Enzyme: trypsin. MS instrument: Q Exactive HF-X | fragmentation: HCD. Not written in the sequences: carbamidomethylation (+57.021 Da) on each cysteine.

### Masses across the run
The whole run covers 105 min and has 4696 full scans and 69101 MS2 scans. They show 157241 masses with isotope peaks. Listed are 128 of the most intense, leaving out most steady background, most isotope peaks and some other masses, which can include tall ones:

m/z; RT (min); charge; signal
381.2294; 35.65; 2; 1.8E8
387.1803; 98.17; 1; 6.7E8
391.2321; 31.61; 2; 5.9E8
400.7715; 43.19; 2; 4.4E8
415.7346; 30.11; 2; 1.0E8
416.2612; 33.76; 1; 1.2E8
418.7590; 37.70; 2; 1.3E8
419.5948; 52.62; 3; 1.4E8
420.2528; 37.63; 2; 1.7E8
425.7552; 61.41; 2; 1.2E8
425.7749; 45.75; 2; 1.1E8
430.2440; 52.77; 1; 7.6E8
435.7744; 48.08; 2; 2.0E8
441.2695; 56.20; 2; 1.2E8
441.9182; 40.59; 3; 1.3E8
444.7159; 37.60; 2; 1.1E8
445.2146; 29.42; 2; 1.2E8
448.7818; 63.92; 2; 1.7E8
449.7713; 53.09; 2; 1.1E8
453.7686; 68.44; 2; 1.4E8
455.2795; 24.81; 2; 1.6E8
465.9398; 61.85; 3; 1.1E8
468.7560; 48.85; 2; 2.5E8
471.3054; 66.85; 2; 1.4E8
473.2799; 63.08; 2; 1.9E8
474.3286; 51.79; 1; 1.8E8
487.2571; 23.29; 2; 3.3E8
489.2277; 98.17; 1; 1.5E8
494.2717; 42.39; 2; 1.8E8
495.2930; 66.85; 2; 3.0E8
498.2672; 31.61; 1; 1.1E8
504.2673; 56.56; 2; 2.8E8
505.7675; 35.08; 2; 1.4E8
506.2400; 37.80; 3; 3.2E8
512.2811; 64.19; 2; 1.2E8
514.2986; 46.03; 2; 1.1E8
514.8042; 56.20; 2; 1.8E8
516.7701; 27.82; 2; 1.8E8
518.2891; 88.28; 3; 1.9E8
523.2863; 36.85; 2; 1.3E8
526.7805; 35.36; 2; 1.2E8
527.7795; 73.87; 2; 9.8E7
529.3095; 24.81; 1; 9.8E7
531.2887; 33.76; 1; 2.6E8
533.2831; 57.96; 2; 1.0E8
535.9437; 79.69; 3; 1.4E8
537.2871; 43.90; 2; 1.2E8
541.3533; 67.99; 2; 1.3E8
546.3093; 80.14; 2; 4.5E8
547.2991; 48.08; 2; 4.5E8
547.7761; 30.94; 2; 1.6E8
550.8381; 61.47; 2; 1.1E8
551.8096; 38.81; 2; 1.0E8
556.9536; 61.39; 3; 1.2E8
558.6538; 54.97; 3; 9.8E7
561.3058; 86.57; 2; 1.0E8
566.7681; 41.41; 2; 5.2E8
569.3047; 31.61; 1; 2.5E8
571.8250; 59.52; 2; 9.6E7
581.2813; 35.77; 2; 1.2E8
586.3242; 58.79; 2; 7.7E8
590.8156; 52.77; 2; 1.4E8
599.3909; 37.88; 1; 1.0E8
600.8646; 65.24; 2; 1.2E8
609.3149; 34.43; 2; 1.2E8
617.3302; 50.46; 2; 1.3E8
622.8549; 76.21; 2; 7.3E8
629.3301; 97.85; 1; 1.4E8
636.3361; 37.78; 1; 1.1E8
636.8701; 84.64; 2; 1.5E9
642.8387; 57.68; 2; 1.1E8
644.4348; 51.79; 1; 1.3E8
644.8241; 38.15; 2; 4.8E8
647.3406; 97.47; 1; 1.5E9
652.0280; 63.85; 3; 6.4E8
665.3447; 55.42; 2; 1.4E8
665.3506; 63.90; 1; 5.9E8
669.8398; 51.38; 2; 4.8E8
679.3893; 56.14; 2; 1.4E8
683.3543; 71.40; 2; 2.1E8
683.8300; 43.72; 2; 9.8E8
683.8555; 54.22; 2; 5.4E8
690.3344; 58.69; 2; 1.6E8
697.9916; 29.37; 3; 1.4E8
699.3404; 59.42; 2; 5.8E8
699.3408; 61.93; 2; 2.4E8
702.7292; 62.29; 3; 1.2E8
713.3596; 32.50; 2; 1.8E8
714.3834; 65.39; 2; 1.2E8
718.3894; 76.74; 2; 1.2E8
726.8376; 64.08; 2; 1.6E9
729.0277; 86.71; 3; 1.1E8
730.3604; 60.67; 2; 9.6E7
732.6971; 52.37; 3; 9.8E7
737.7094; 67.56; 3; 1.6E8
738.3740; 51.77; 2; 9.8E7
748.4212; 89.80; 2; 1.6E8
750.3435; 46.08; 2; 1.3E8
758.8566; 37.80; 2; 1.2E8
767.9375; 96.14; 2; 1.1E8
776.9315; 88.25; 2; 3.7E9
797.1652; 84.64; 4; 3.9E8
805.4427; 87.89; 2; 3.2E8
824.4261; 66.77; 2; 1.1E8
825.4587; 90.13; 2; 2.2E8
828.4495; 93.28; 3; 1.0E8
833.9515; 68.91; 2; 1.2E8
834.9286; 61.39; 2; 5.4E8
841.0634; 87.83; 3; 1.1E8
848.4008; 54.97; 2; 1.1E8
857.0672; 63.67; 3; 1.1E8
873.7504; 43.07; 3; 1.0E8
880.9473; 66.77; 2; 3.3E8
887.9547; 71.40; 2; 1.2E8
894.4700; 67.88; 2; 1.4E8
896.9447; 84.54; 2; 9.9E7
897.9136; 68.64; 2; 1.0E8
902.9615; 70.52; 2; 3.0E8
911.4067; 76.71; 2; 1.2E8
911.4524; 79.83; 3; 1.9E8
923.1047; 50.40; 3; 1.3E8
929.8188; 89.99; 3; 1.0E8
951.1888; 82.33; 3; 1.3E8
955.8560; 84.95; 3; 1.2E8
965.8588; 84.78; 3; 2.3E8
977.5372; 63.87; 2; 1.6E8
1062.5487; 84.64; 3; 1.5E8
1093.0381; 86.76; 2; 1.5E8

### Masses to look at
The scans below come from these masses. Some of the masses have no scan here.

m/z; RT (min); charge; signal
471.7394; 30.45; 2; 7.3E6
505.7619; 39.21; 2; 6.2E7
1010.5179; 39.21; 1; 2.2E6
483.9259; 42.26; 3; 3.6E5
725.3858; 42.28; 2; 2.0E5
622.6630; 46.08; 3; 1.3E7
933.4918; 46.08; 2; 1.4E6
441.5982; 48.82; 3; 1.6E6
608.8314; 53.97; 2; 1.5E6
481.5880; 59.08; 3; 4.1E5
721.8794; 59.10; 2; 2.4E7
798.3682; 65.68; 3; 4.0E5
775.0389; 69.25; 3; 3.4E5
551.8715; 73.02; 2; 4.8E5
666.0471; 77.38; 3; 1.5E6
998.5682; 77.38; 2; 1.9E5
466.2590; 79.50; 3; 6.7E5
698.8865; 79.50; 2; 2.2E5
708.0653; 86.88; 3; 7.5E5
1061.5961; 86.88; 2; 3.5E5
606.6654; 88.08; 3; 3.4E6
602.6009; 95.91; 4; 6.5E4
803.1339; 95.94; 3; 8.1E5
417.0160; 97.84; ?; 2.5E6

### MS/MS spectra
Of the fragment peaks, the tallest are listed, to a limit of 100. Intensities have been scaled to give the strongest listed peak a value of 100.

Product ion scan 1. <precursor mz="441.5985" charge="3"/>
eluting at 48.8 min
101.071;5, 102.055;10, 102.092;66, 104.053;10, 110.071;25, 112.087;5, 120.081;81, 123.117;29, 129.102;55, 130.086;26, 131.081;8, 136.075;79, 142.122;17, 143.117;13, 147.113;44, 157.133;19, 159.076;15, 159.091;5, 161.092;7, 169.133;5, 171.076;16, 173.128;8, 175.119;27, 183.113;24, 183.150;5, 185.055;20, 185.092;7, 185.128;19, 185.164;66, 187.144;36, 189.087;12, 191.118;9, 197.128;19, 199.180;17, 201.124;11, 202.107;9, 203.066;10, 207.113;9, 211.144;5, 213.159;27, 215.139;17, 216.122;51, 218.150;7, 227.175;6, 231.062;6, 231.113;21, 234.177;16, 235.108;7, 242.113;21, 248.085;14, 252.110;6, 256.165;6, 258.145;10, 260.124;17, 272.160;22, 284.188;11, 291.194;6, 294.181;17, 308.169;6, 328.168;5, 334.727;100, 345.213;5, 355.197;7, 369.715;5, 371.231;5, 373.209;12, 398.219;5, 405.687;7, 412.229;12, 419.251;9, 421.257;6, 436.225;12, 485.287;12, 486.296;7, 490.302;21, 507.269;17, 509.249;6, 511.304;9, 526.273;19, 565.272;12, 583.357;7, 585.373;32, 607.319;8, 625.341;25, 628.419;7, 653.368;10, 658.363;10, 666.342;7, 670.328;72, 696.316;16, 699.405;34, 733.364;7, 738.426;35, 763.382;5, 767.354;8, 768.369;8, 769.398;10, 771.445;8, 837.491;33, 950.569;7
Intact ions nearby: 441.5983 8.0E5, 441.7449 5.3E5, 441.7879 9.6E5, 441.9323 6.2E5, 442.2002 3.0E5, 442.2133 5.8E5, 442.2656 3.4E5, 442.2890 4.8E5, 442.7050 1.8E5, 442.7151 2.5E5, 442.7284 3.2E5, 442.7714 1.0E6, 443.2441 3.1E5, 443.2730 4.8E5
Assigned peaks: 147.113 (y1 +K) | 412.229 (y3 +HQ) | 526.273 (y4 +N) | 625.341 (y5 +V) | 738.426 (y6 +L) | 369.715 (y6(2+)) | 837.491 (y7 +V) | 419.251 (y7(2+)) | 950.569 (y8 +I) | 511.304 (y9(2+) +A) | 215.139 (b2 +IT) | 373.209 (b4 +SA) | 486.296 (b5 +I) | 129.102 (y1-18) | 130.086 (y1-17) | 258.145 (y2-17) | 509.249 (y4-17) | 197.128 (b2-18) | 355.197 (b4-18) | 187.144 (a2) | 345.213 (a4) | 242.113 (int(TSA-18)) | 260.124 (int(TSA)) | 272.160 (int(SAI)) | 371.231 (int(SAIV)) | 101.071 (imm. Q) | 110.071 (imm. H)
Putative peptide: ITSAIVLVNHQK 0.99

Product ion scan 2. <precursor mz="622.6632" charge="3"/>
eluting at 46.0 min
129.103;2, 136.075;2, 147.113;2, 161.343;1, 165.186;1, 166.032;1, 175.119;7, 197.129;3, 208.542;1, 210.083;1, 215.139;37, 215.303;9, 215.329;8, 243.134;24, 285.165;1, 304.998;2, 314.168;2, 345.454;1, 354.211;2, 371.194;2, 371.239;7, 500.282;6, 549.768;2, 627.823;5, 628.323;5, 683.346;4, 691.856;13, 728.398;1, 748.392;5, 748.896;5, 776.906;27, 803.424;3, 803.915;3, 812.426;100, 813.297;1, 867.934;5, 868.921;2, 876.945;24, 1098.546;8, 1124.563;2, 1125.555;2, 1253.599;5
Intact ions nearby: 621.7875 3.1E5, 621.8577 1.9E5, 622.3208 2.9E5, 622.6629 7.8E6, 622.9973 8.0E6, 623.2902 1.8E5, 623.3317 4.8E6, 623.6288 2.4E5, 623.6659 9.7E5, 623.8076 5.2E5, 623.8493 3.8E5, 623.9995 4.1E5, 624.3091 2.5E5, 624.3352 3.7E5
Assigned peaks: 175.119 (y1 +R) | 371.239 (y3 +PV) | 500.282 (y4 +E) | 728.398 (y6 +VE) | 1098.546 (y10) | 549.768 (y10(2+)) | 627.823 (y11(2+) +R) | 691.856 (y12(2+) +Q) | 748.392 (y13(2+) +I) | 776.906 (y14(2+) +G) | 812.426 (y15(2+) +A) | 876.945 (y16(2+) +E) | 243.134 (b2 +LE) | 314.168 (b3 +A) | 371.194 (b4 +G) | 354.211 (y3-17) | 683.346 (y12-17(2+)) | 803.424 (y15-18(2+)) | 803.915 (y15-17(2+)) | 867.934 (y16-18(2+)) | 215.139 (a2) | 197.129 (int(PV)) | 285.165 (int(QR)) | 628.323 (y11(2+) 13C) | 748.896 (y13(2+) 13C)
Putative peptide: LEAGIQRPGSEVEEPVR 0.99

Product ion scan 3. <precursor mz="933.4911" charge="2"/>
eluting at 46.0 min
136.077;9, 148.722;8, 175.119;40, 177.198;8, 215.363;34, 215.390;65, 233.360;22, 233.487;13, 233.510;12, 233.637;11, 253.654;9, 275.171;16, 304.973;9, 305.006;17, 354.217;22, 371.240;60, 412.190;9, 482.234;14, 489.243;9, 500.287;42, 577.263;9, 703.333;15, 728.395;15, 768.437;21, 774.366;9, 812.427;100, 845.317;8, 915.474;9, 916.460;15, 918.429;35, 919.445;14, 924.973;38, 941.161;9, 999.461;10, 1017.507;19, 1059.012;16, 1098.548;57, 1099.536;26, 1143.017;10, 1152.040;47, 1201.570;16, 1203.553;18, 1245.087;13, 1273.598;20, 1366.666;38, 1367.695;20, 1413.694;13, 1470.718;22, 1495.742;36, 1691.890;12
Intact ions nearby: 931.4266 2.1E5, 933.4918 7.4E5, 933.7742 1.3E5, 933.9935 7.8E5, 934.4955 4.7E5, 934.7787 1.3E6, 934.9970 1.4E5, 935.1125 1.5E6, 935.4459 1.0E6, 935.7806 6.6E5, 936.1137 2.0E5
The same neutral mass as scan 2, in a different charge state and at about the same time. Recurring here: that scan's y1, y3, y4, y6, y10 and y15(2+).
Assigned peaks: 175.119 (y1 +R) | 371.240 (y3 +PV) | 500.287 (y4 +E) | 728.395 (y6 +VE) | 1098.548 (y10) | 812.427 (y15(2+)) | 768.437 (b7) | 1495.742 (b14) | 354.217 (y3-17) | 924.973 (precursor-17(2+))
Putative peptide: LEAGIQRPGSEVEEPVR 0.90

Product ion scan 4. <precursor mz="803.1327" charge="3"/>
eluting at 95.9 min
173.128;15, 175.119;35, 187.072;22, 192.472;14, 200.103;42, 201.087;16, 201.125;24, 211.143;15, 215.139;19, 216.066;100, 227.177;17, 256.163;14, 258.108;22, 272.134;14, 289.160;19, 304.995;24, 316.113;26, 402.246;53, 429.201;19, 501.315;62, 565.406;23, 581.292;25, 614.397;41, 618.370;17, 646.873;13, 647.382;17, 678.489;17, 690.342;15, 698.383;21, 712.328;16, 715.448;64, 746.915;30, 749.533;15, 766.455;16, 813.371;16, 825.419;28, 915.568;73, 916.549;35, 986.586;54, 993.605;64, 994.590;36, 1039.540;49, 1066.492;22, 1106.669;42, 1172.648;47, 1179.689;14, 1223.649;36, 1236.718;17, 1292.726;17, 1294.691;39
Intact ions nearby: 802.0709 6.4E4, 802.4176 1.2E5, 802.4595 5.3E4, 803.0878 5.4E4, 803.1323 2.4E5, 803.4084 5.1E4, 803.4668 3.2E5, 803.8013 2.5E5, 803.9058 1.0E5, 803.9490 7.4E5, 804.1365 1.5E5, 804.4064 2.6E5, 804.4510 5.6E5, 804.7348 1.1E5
Assigned peaks: 175.119 (y1 +R) | 289.160 (y2 +N) | 402.246 (y3 +I) | 501.315 (y4 +V) | 614.397 (y5 +L) | 715.448 (y6 +T) | 915.568 (y8 +LS) | 986.586 (y9 +A) | 1172.648 (y11 +GE) | 565.406 (b5) | 678.489 (b6 +I) | 749.533 (b7 +A) | 993.605 (b9 +ED) | 1106.669 (b10 +I) | 618.370 (b11(2+) +E) | 1292.726 (b12 +G) | 646.873 (b12(2+)) | 746.915 (b14(2+) +EA) | 272.134 (y2-17) | 173.128 (int(LS-28)) | 187.072 (int(EG)) | 201.087 (int(AE)) | 201.125 (int(LS)) | 211.143 (int(PL)) | 215.139 (int(TL)) | 227.177 (int(LI)) | 258.108 (int(GEA)) | 316.113 (int(AED))
Putative peptide: KPLIIIAEDIEGEALSTLVINR 0.99
Likely co-fragmented peptide: AQLAAITLIMGTFEK, charge 2, m/z 803.95; its peaks: 200.103 (b2) | 581.292 (y5) | 712.328 (y6) | 825.419 (y7) | 1039.540 (y9)

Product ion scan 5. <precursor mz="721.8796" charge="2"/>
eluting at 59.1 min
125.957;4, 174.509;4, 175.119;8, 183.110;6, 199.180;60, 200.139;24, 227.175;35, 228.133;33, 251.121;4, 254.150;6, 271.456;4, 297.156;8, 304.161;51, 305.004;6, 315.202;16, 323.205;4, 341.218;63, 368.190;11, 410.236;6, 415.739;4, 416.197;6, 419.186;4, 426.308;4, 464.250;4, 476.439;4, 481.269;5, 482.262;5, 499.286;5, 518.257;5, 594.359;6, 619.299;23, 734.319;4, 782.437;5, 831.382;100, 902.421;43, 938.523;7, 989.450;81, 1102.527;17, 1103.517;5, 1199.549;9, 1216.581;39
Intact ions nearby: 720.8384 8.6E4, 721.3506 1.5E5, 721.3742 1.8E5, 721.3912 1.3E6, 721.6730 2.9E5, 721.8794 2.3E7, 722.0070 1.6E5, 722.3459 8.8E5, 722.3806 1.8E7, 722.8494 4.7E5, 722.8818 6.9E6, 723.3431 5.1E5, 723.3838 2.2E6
Assigned peaks: 175.119 (y1 +R) | 304.161 (y2 +E) | 419.186 (y3 +D) | 518.257 (y4 +V) | 619.299 (y5 +T) | 734.319 (y6 +D) | 831.382 (y7 +P) | 416.197 (y7(2+)) | 902.421 (y8 +A) | 989.450 (y9 +S) | 1102.527 (y10 +L) | 1216.581 (y11 +N) | 227.175 (b2 +LI) | 341.218 (b3 +N) | 1199.549 (y11-17) | 323.205 (b3-18) | 594.359 (b6-18) | 199.180 (a2) | 200.139 (int(IN-28)) | 228.133 (int(IN))
Putative peptide: LINLSAPDTVDER 0.99

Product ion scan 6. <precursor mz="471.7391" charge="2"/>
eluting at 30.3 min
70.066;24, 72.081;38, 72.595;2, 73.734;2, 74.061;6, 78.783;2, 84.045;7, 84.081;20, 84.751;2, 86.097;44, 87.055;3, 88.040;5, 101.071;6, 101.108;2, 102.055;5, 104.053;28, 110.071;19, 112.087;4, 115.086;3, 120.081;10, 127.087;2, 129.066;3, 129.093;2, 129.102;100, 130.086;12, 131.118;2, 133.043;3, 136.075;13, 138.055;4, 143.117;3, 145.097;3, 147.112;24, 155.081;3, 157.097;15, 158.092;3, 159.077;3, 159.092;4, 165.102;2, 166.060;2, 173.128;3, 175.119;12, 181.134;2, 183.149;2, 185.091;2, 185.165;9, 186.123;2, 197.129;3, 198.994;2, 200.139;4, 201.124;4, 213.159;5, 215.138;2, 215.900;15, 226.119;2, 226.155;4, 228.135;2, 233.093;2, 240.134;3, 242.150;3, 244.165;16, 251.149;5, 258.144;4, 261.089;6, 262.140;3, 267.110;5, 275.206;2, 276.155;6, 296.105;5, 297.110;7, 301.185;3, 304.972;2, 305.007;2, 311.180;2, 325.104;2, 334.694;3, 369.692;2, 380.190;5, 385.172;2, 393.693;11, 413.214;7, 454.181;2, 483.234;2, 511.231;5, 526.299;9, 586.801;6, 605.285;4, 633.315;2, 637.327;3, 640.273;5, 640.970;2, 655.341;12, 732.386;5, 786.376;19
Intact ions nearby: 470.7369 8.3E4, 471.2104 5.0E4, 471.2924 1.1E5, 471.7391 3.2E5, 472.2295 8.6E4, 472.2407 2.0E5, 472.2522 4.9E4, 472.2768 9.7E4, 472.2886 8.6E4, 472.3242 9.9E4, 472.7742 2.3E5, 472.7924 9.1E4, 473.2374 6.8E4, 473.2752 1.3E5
Assigned peaks: 147.112 (y1 +K) | 276.155 (y2 +E) | 413.214 (y3 +H) | 526.299 (y4 +L) | 655.341 (y5 +E) | 786.376 (y6 +M) | 393.693 (y6(2+)) | 157.097 (b2 +GV) | 130.086 (y1-17) | 258.144 (y2-18) | 637.327 (y5-18) | 129.102 (a2) | 233.093 (int(ME-28)) | 251.149 (int(LH)) | 261.089 (int(ME)) | 267.110 (int(HE)) | 380.190 (int(ELH)) | 511.231 (int(MELH)) | 72.081 (imm. V) | 84.045 (imm. E-18) | 84.081 (imm. K-17) | 86.097 (imm. L/I) | 101.108 (imm. K) | 102.055 (imm. E) | 104.053 (imm. M) | 110.071 (imm. H)
Putative peptide: GVMELHEK 0.95

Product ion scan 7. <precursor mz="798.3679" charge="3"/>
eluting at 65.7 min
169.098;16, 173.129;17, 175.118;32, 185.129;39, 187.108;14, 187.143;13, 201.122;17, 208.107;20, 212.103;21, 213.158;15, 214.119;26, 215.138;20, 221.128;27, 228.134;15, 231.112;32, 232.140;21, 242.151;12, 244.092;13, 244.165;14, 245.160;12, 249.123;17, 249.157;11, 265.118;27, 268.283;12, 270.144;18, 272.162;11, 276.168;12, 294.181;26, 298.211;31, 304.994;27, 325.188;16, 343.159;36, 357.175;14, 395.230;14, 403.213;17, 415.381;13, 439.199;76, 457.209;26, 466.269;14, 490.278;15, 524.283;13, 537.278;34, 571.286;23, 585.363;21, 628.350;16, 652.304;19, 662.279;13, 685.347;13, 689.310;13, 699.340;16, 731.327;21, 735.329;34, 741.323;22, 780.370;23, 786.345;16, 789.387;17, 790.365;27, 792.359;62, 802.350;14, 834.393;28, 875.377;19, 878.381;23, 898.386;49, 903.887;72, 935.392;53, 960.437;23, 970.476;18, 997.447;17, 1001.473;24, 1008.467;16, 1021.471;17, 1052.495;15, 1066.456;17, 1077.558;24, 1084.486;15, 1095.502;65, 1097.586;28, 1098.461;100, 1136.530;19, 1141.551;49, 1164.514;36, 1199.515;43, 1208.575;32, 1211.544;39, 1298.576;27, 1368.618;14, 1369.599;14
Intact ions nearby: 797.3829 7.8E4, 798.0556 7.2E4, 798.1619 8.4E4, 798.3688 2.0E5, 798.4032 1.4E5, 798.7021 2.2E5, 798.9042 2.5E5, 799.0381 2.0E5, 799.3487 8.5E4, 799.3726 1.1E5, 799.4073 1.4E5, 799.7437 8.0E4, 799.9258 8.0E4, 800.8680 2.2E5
Assigned peaks: 294.181 (y2 +FK) | 395.230 (y3 +T) | 466.269 (y4 +A) | 741.323 (y6 +CD) | 878.381 (y7 +H) | 935.392 (y8 +G) | 1098.461 (y9 +Y) | 1211.544 (y10 +I) | 731.327 (y12(2+) +SY) | 875.377 (y16(2+)) | 903.887 (y17(2+) +G) | 960.437 (y18(2+) +I) | 1084.486 (y20(2+) +FT) | 276.168 (y2-18) | 208.107 (b2-18) | 457.209 (b4-17) | 1001.473 (b11-18) | 1164.514 (b12-18) | 898.386 (b17-17(2+)) | 792.359 (precursor-18(3+)) | 228.134 (int(IGG)) | 272.162 (int(TIG))
Putative peptide: QPFTIGGSGSSYIYGHCDATFK 0.99

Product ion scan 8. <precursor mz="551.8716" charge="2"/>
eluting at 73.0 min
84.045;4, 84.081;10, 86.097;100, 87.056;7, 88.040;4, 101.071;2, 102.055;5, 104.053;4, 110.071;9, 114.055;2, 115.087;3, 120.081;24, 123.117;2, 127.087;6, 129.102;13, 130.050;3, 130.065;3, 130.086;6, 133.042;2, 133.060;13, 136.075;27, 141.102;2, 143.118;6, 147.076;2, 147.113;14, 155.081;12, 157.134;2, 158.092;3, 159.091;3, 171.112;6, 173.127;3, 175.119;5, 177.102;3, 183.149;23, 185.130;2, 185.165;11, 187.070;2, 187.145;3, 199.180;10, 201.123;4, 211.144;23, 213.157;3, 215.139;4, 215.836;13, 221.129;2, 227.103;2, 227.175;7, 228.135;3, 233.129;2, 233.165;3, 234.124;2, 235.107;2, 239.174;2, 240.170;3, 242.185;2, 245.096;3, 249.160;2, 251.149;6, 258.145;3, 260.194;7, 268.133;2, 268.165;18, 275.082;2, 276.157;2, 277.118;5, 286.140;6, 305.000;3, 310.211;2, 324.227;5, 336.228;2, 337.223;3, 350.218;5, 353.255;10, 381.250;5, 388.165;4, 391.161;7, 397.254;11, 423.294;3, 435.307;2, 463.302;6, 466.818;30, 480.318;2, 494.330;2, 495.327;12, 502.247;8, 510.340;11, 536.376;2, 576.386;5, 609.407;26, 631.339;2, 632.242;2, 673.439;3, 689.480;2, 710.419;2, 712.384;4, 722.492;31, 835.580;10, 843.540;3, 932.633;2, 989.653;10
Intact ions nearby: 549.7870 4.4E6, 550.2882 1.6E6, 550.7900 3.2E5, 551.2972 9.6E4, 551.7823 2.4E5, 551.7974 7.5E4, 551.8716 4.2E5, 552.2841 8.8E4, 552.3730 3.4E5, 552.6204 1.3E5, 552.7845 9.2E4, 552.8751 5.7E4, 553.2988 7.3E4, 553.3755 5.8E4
Assigned peaks: 147.113 (y1 +K) | 260.194 (y2 +I) | 397.254 (y3 +H) | 510.340 (y4 +I) | 609.407 (y5 +V) | 722.492 (y6 +I) | 835.580 (y7 +L) | 932.633 (y8 +P) | 466.818 (y8(2+)) | 989.653 (y9 +G) | 495.327 (y9(2+)) | 171.112 (b2 +IG) | 268.165 (b3 +P) | 381.250 (b4 +L) | 494.330 (b5 +I) | 843.540 (b8 +VIH) | 129.102 (y1-18) | 130.086 (y1-17) | 242.185 (y2-18) | 143.118 (a2) | 240.170 (a3) | 353.255 (a4) | 127.087 (int(GP-28)) | 155.081 (int(GP)) | 183.149 (int(PL-28)) | 185.165 (int(IV-28)) | 199.180 (int(LI-28)) | 211.144 (int(PL)) | 213.157 (int(IV)) | 227.175 (int(LI)) | 251.149 (int(IH)) | 324.227 (int(PLI)) | 350.218 (int(VIH)) | 423.294 (int(PLIV)) | 463.302 (int(IVIH)) | 536.376 (int(PLIVI)) | 673.439 (int(PLIVIH)) | 84.081 (imm. K-17) | 86.097 (imm. L/I) | 110.071 (imm. H)
Putative peptide: IGPLIVIHIK 0.99

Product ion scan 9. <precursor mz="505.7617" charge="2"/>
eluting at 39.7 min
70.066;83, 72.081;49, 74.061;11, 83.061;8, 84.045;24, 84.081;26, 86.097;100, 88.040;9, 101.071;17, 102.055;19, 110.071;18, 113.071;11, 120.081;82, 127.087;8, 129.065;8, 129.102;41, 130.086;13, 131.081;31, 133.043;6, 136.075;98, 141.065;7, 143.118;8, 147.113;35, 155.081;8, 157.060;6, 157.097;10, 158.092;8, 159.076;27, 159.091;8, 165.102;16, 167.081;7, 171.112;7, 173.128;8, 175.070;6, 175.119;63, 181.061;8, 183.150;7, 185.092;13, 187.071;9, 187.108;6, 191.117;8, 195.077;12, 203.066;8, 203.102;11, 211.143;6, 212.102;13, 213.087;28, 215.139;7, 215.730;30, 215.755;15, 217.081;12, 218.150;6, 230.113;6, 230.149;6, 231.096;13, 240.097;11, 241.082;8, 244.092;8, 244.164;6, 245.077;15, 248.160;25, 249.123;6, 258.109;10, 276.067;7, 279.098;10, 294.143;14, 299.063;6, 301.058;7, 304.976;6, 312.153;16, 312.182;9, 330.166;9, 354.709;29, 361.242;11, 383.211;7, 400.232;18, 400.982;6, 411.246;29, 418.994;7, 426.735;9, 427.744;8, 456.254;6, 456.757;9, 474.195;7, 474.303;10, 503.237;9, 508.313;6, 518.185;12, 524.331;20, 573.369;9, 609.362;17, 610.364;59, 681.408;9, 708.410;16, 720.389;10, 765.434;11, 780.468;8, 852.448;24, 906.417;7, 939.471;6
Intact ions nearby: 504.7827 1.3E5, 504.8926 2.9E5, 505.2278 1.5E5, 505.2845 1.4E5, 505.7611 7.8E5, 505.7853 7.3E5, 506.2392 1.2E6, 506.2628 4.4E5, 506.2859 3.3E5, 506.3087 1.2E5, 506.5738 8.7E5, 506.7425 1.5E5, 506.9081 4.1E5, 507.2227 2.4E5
Assigned peaks: 147.113 (y1 +K) | 248.160 (y2 +T) | 361.242 (y3 +L) | 508.313 (y4 +F) | 609.362 (y5 +T) | 852.448 (y7 +DQ) | 426.735 (y7(2+)) | 939.471 (y8 +S) | 159.076 (b2 +AS) | 129.102 (y1-18) | 130.086 (y1-17) | 230.149 (y2-18) | 720.389 (y6-17) | 141.065 (b2-18) | 131.081 (a2) | 74.061 (imm. T) | 84.045 (imm. Q-17) | 84.081 (imm. K-17) | 86.097 (imm. L/I) | 88.040 (imm. D) | 101.071 (imm. Q) | 120.081 (imm. F)
Putative peptide: ASDQTFLTK 0.95
Likely co-fragmented peptide: QEYDESGPSIVHR, charge 3, m/z 506.24; its peaks: 175.119 (y1) | 258.109 (b2) | 411.246 (y3) | 524.331 (y4) | 708.410 (y6) | 765.434 (y7)

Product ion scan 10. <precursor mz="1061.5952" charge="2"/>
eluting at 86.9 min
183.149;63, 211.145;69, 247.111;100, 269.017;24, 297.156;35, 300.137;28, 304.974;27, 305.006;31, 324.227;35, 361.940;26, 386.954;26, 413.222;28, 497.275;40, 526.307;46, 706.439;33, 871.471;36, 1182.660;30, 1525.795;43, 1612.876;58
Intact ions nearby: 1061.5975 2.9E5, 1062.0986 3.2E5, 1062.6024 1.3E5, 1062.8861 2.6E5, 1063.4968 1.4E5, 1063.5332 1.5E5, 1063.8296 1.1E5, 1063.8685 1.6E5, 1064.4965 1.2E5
Assigned peaks: 247.111 (y2 +PM) | 871.471 (y8) | 300.137 (b3 +MAP) | 413.222 (b4 +L) | 526.307 (b5 +L) | 297.156 (int(PAQ)) | 324.227 (int(PLL)) | 497.275 (int(PAQVT))
Putative peptide: MAPLLAAGNTVVLKPAQVTPM 0.90

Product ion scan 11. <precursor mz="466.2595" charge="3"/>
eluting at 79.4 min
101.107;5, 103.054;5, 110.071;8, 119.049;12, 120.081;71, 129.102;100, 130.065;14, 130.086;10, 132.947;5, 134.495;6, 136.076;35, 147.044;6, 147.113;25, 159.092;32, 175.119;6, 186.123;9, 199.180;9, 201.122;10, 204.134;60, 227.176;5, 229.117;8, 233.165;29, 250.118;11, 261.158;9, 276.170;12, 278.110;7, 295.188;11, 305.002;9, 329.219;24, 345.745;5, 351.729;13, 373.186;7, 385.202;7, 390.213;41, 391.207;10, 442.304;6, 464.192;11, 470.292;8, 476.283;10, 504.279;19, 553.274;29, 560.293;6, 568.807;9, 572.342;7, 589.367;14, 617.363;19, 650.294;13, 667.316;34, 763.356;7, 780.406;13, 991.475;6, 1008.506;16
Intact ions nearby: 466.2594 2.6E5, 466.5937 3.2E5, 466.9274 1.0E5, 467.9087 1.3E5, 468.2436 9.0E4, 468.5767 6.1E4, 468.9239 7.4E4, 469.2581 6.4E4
Assigned peaks: 147.113 (y1 +K) | 204.134 (y2 +G) | 390.213 (y3 +W) | 553.274 (y4 +Y) | 667.316 (y5 +N) | 780.406 (y6 +L) | 1008.506 (y8 +DI) | 568.807 (y9(2+) +K) | 261.158 (b2 +LF) | 504.279 (b4 +KD) | 617.363 (b5 +I) | 129.102 (y1-18) | 130.086 (y1-17) | 373.186 (y3-17) | 650.294 (y5-17) | 991.475 (y8-17) | 560.293 (y9-17(2+)) | 186.123 (b3-18(2+)) | 233.165 (a2) | 476.283 (a4) | 589.367 (a5) | 199.180 (int(IL-28)) | 201.122 (int(DI-28)) | 227.176 (int(IL)) | 229.117 (int(DI)) | 250.118 (int(NY-28)) | 276.170 (int(FK)) | 278.110 (int(NY)) | 464.192 (int(NYW)) | 470.292 (int(KDIL)) | 101.107 (imm. K) | 120.081 (imm. F) | 136.076 (imm. Y) | 159.092 (imm. W)
Putative peptide: LFKDILNYWGK 0.99

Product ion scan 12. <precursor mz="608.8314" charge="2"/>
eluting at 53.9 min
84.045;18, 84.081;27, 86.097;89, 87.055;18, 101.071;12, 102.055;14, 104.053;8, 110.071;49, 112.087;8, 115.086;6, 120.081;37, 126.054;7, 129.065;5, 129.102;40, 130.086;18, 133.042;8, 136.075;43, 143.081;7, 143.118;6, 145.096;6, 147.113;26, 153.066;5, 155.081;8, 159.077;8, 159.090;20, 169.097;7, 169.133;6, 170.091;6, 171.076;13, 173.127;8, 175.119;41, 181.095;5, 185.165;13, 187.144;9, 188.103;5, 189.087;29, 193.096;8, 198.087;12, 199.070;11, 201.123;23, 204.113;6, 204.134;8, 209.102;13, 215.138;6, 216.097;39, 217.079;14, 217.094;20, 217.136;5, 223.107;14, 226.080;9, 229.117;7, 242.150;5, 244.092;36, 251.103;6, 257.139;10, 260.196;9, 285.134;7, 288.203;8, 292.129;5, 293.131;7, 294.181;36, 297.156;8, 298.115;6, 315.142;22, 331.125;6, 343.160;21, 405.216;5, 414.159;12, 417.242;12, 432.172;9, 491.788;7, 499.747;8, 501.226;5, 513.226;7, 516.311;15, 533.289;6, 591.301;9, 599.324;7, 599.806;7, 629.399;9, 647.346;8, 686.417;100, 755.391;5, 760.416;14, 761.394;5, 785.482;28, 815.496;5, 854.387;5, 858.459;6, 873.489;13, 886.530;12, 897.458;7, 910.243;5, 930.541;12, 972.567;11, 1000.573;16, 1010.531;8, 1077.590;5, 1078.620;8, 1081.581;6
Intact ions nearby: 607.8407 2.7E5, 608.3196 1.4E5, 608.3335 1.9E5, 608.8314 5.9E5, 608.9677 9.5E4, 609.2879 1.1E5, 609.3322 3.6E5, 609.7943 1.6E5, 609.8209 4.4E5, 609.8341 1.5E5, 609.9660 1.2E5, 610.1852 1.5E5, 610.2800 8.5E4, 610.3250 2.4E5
Assigned peaks: 175.119 (y1 +R) | 417.242 (y3 +IE) | 516.311 (y4 +V) | 629.399 (y5 +L) | 686.417 (y6 +G) | 785.482 (y7 +V) | 886.530 (y8 +T) | 1000.573 (y9 +N) | 217.079 (b2 +SE) | 331.125 (b3 +N) | 432.172 (b4 +T) | 491.788 (y9-18(2+)) | 199.070 (b2-18) | 414.159 (b4-18) | 513.226 (b5-18) | 189.087 (a2) | 84.045 (imm. E-18) | 86.097 (imm. L/I) | 87.055 (imm. N) | 102.055 (imm. E) | 112.087 (imm. R-17)
Putative peptide: SENTVGLVIER 0.99

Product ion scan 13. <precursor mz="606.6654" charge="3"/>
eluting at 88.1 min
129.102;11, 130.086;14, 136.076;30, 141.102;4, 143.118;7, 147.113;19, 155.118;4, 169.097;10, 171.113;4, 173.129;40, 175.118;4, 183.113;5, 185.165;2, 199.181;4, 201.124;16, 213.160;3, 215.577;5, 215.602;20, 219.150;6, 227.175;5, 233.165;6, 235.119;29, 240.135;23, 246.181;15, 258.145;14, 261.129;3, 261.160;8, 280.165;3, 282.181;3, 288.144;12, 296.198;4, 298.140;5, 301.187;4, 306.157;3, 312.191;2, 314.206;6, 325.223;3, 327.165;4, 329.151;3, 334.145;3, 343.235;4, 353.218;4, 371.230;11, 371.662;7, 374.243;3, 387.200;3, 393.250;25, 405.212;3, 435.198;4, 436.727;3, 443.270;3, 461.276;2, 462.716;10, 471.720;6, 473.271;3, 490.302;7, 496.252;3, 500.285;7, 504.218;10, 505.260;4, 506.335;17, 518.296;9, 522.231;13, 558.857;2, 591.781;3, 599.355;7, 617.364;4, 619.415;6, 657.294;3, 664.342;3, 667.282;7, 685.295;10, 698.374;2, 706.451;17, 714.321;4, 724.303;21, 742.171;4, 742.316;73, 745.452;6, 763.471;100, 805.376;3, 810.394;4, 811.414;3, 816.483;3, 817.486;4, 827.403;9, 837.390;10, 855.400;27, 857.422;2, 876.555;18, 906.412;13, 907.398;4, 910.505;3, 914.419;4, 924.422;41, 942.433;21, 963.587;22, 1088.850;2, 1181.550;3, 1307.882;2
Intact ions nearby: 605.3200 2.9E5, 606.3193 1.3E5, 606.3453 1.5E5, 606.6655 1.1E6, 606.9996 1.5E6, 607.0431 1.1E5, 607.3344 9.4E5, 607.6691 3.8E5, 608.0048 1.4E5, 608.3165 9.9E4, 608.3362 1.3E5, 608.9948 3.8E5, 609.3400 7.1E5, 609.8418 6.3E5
Assigned peaks: 147.113 (y1 +K) | 246.181 (y2 +V) | 393.250 (y3 +F) | 506.335 (y4 +L) | 619.415 (y5 +I) | 706.451 (y6 +S) | 763.471 (y7 +G) | 876.555 (y8 +L) | 963.587 (y9 +S) | 235.119 (b2 +HP) | 306.157 (b3 +A) | 435.198 (b4 +E) | 522.231 (b5 +S) | 685.295 (b6 +Y) | 742.316 (b7 +G) | 371.662 (b7(2+)) | 855.400 (b8 +L) | 942.433 (b9 +S) | 471.720 (b9(2+)) | 129.102 (y1-18) | 130.086 (y1-17) | 288.144 (b3-18) | 504.218 (b5-18) | 667.282 (b6-18) | 334.145 (b6-18(2+)) | 724.303 (b7-18) | 837.390 (b8-18) | 924.422 (b9-18) | 462.716 (b9-18(2+)) | 1181.550 (b12-18) | 714.321 (a7) | 827.403 (a8) | 141.102 (int(PA-28)) | 143.118 (int(GL-28)) | 169.097 (int(PA)) | 171.113 (int(GL)) | 173.129 (int(LS-28)) | 183.113 (int(LS-18)) | 199.181 (int(IL-28)) | 201.124 (int(LS)) | 227.175 (int(IL)) | 233.165 (int(LF-28)) | 240.135 (int(GLS-18)) | 258.145 (int(GLS)) | 261.160 (int(LF)) | 296.198 (int(LSL-18)) | 298.140 (int(PAE)) | 314.206 (int(LSL)) | 371.230 (int(GLSL)) | 374.243 (int(ILF)) | 461.276 (int(SILF)) | 136.076 (imm. Y)
Putative peptide: HPAESYGLSLGSILFVK 0.99

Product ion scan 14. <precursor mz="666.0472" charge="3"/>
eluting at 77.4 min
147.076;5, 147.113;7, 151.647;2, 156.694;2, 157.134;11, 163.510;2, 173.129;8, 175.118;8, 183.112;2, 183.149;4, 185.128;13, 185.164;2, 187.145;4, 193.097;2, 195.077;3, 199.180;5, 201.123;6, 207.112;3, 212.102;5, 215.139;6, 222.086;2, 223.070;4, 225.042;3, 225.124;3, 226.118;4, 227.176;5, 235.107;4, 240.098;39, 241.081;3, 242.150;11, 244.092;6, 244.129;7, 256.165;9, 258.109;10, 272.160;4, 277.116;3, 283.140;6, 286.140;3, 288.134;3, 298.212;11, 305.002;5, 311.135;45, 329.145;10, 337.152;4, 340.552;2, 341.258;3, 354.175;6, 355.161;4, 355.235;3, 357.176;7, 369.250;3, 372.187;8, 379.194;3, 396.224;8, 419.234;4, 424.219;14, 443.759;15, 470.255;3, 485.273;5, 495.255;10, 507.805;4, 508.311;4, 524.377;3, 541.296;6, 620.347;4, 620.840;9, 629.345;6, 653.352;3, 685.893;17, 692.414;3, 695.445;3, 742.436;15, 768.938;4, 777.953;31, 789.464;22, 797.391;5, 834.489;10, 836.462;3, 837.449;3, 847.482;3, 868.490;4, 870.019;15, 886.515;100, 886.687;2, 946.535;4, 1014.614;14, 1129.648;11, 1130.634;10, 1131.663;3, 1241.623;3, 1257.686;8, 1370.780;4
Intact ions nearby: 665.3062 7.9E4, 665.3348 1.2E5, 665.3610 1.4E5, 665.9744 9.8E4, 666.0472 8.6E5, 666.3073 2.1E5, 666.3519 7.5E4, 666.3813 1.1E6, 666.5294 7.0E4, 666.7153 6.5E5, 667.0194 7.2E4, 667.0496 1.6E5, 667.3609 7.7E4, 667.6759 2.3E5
Assigned peaks: 175.118 (y1 +R) | 692.414 (y6) | 789.464 (y7 +P) | 886.515 (y8 +P) | 443.759 (y8(2+)) | 1014.614 (y9 +K) | 507.805 (y9(2+)) | 1129.648 (y10 +D) | 1257.686 (y11 +Q) | 629.345 (y11(2+)) | 1370.780 (y12 +L) | 685.893 (y12(2+)) | 742.436 (y13(2+) +L) | 777.953 (y14(2+) +A) | 834.489 (y15(2+) +I) | 870.019 (y16(2+) +A) | 258.109 (b2 +EQ) | 329.145 (b3 +A) | 868.490 (y8-18) | 620.347 (y11-18(2+)) | 620.840 (y11-17(2+)) | 768.938 (y14-18(2+)) | 240.098 (b2-18) | 241.081 (b2-17) | 311.135 (b3-18) | 424.219 (b4-18) | 495.255 (b5-18) | 157.134 (int(AI-28)) | 185.128 (int(AI)) | 199.180 (int(LL-28)) | 227.176 (int(LL)) | 242.150 (int(LQ)) | 244.092 (int(QD)) | 244.129 (int(DK)) | 256.165 (int(AIA)) | 298.212 (int(IAL)) | 355.235 (int(LLQ)) | 357.176 (int(LQD)) | 369.250 (int(AIAL)) | 372.187 (int(QDK)) | 485.273 (int(LQDK)) | 508.311 (y9(2+) 13C)
Putative peptide: EQAIALLQDKPPGTFVIR 0.99

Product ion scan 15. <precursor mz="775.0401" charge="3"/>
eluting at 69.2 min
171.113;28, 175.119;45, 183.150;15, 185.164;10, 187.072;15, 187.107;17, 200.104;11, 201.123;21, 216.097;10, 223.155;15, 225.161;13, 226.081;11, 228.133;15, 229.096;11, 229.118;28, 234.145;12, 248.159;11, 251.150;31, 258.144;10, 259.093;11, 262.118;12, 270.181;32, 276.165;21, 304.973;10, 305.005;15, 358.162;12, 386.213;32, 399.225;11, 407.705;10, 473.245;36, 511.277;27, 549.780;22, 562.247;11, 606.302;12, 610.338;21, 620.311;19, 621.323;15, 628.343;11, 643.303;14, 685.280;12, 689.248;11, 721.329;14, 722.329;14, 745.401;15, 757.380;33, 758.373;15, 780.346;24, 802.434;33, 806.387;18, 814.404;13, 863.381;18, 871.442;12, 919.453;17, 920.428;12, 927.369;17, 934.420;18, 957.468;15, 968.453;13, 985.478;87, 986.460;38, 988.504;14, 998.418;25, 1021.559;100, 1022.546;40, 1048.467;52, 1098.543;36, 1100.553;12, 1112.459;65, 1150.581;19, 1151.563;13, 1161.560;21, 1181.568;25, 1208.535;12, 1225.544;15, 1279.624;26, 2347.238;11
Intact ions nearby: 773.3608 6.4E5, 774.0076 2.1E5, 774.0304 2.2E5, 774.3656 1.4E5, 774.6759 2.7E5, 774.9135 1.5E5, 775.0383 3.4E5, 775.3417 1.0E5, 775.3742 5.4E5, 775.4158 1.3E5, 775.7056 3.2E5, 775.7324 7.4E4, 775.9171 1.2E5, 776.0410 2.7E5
Assigned peaks: no assignments
Putative peptide: no reliable match

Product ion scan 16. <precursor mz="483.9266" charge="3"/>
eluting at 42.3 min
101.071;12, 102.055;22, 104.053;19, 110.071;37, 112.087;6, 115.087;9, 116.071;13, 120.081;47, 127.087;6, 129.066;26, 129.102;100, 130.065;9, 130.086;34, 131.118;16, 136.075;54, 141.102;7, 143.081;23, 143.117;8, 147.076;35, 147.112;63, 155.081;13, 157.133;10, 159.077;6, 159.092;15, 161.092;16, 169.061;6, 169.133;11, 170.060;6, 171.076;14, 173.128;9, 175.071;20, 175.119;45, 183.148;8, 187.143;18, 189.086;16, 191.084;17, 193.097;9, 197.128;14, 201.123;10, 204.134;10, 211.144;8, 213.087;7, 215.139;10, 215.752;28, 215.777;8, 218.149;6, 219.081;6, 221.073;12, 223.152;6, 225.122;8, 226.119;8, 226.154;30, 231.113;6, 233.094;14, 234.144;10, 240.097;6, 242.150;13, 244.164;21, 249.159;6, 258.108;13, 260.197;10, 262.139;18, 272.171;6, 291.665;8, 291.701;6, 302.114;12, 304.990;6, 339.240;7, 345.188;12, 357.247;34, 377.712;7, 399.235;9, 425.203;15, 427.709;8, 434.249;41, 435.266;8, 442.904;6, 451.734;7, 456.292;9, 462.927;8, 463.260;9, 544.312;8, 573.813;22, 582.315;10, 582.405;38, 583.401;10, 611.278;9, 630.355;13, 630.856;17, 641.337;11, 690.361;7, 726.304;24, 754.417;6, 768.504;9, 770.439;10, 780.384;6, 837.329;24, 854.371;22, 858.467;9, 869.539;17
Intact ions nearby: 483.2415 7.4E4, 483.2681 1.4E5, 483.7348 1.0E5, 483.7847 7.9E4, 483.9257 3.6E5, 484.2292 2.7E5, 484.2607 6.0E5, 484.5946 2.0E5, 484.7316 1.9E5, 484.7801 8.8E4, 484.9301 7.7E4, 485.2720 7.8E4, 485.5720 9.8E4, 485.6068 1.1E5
Assigned peaks: 147.112 (y1 +K) | 260.197 (y2 +L) | 357.247 (y3 +P) | 582.405 (y5 +PK) | 291.701 (y5(2+)) | 768.504 (y7 +SV) | 869.539 (y8 +T) | 544.312 (y10(2+) +SM) | 175.071 (b2 +SS) | 129.102 (y1-18) | 130.086 (y1-17) | 339.240 (y3-18) | 258.108 (b3-18) | 147.076 (a2) | 104.053 (imm. M)
Putative peptide: SSTSSMTSVPKPLK 0.99

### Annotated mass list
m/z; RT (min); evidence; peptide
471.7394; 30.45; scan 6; GVMELHEK
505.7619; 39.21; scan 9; ASDQTFLTK
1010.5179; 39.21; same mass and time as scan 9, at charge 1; ASDQTFLTK
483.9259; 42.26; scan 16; SSTSSMTSVPKPLK
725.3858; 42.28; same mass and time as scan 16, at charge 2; SSTSSMTSVPKPLK
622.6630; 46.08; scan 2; LEAGIQRPGSEVEEPVR
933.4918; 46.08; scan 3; LEAGIQRPGSEVEEPVR
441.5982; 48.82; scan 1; ITSAIVLVNHQK
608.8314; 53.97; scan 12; SENTVGLVIER
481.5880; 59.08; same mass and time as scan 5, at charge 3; LINLSAPDTVDER
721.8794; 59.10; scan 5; LINLSAPDTVDER
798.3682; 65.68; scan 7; QPFTIGGSGSSYIYGHCDATFK
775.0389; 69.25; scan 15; not assigned
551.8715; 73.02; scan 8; IGPLIVIHIK
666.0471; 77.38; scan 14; EQAIALLQDKPPGTFVIR
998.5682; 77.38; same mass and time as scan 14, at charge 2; EQAIALLQDKPPGTFVIR
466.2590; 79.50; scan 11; LFKDILNYWGK
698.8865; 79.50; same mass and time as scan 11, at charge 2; LFKDILNYWGK
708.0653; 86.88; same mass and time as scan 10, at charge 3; MAPLLAAGNTVVLKPAQVTPM
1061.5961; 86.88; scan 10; MAPLLAAGNTVVLKPAQVTPM
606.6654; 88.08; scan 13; HPAESYGLSLGSILFVK
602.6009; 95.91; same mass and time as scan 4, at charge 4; KPLIIIAEDIEGEALSTLVINR
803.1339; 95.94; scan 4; KPLIIIAEDIEGEALSTLVINR
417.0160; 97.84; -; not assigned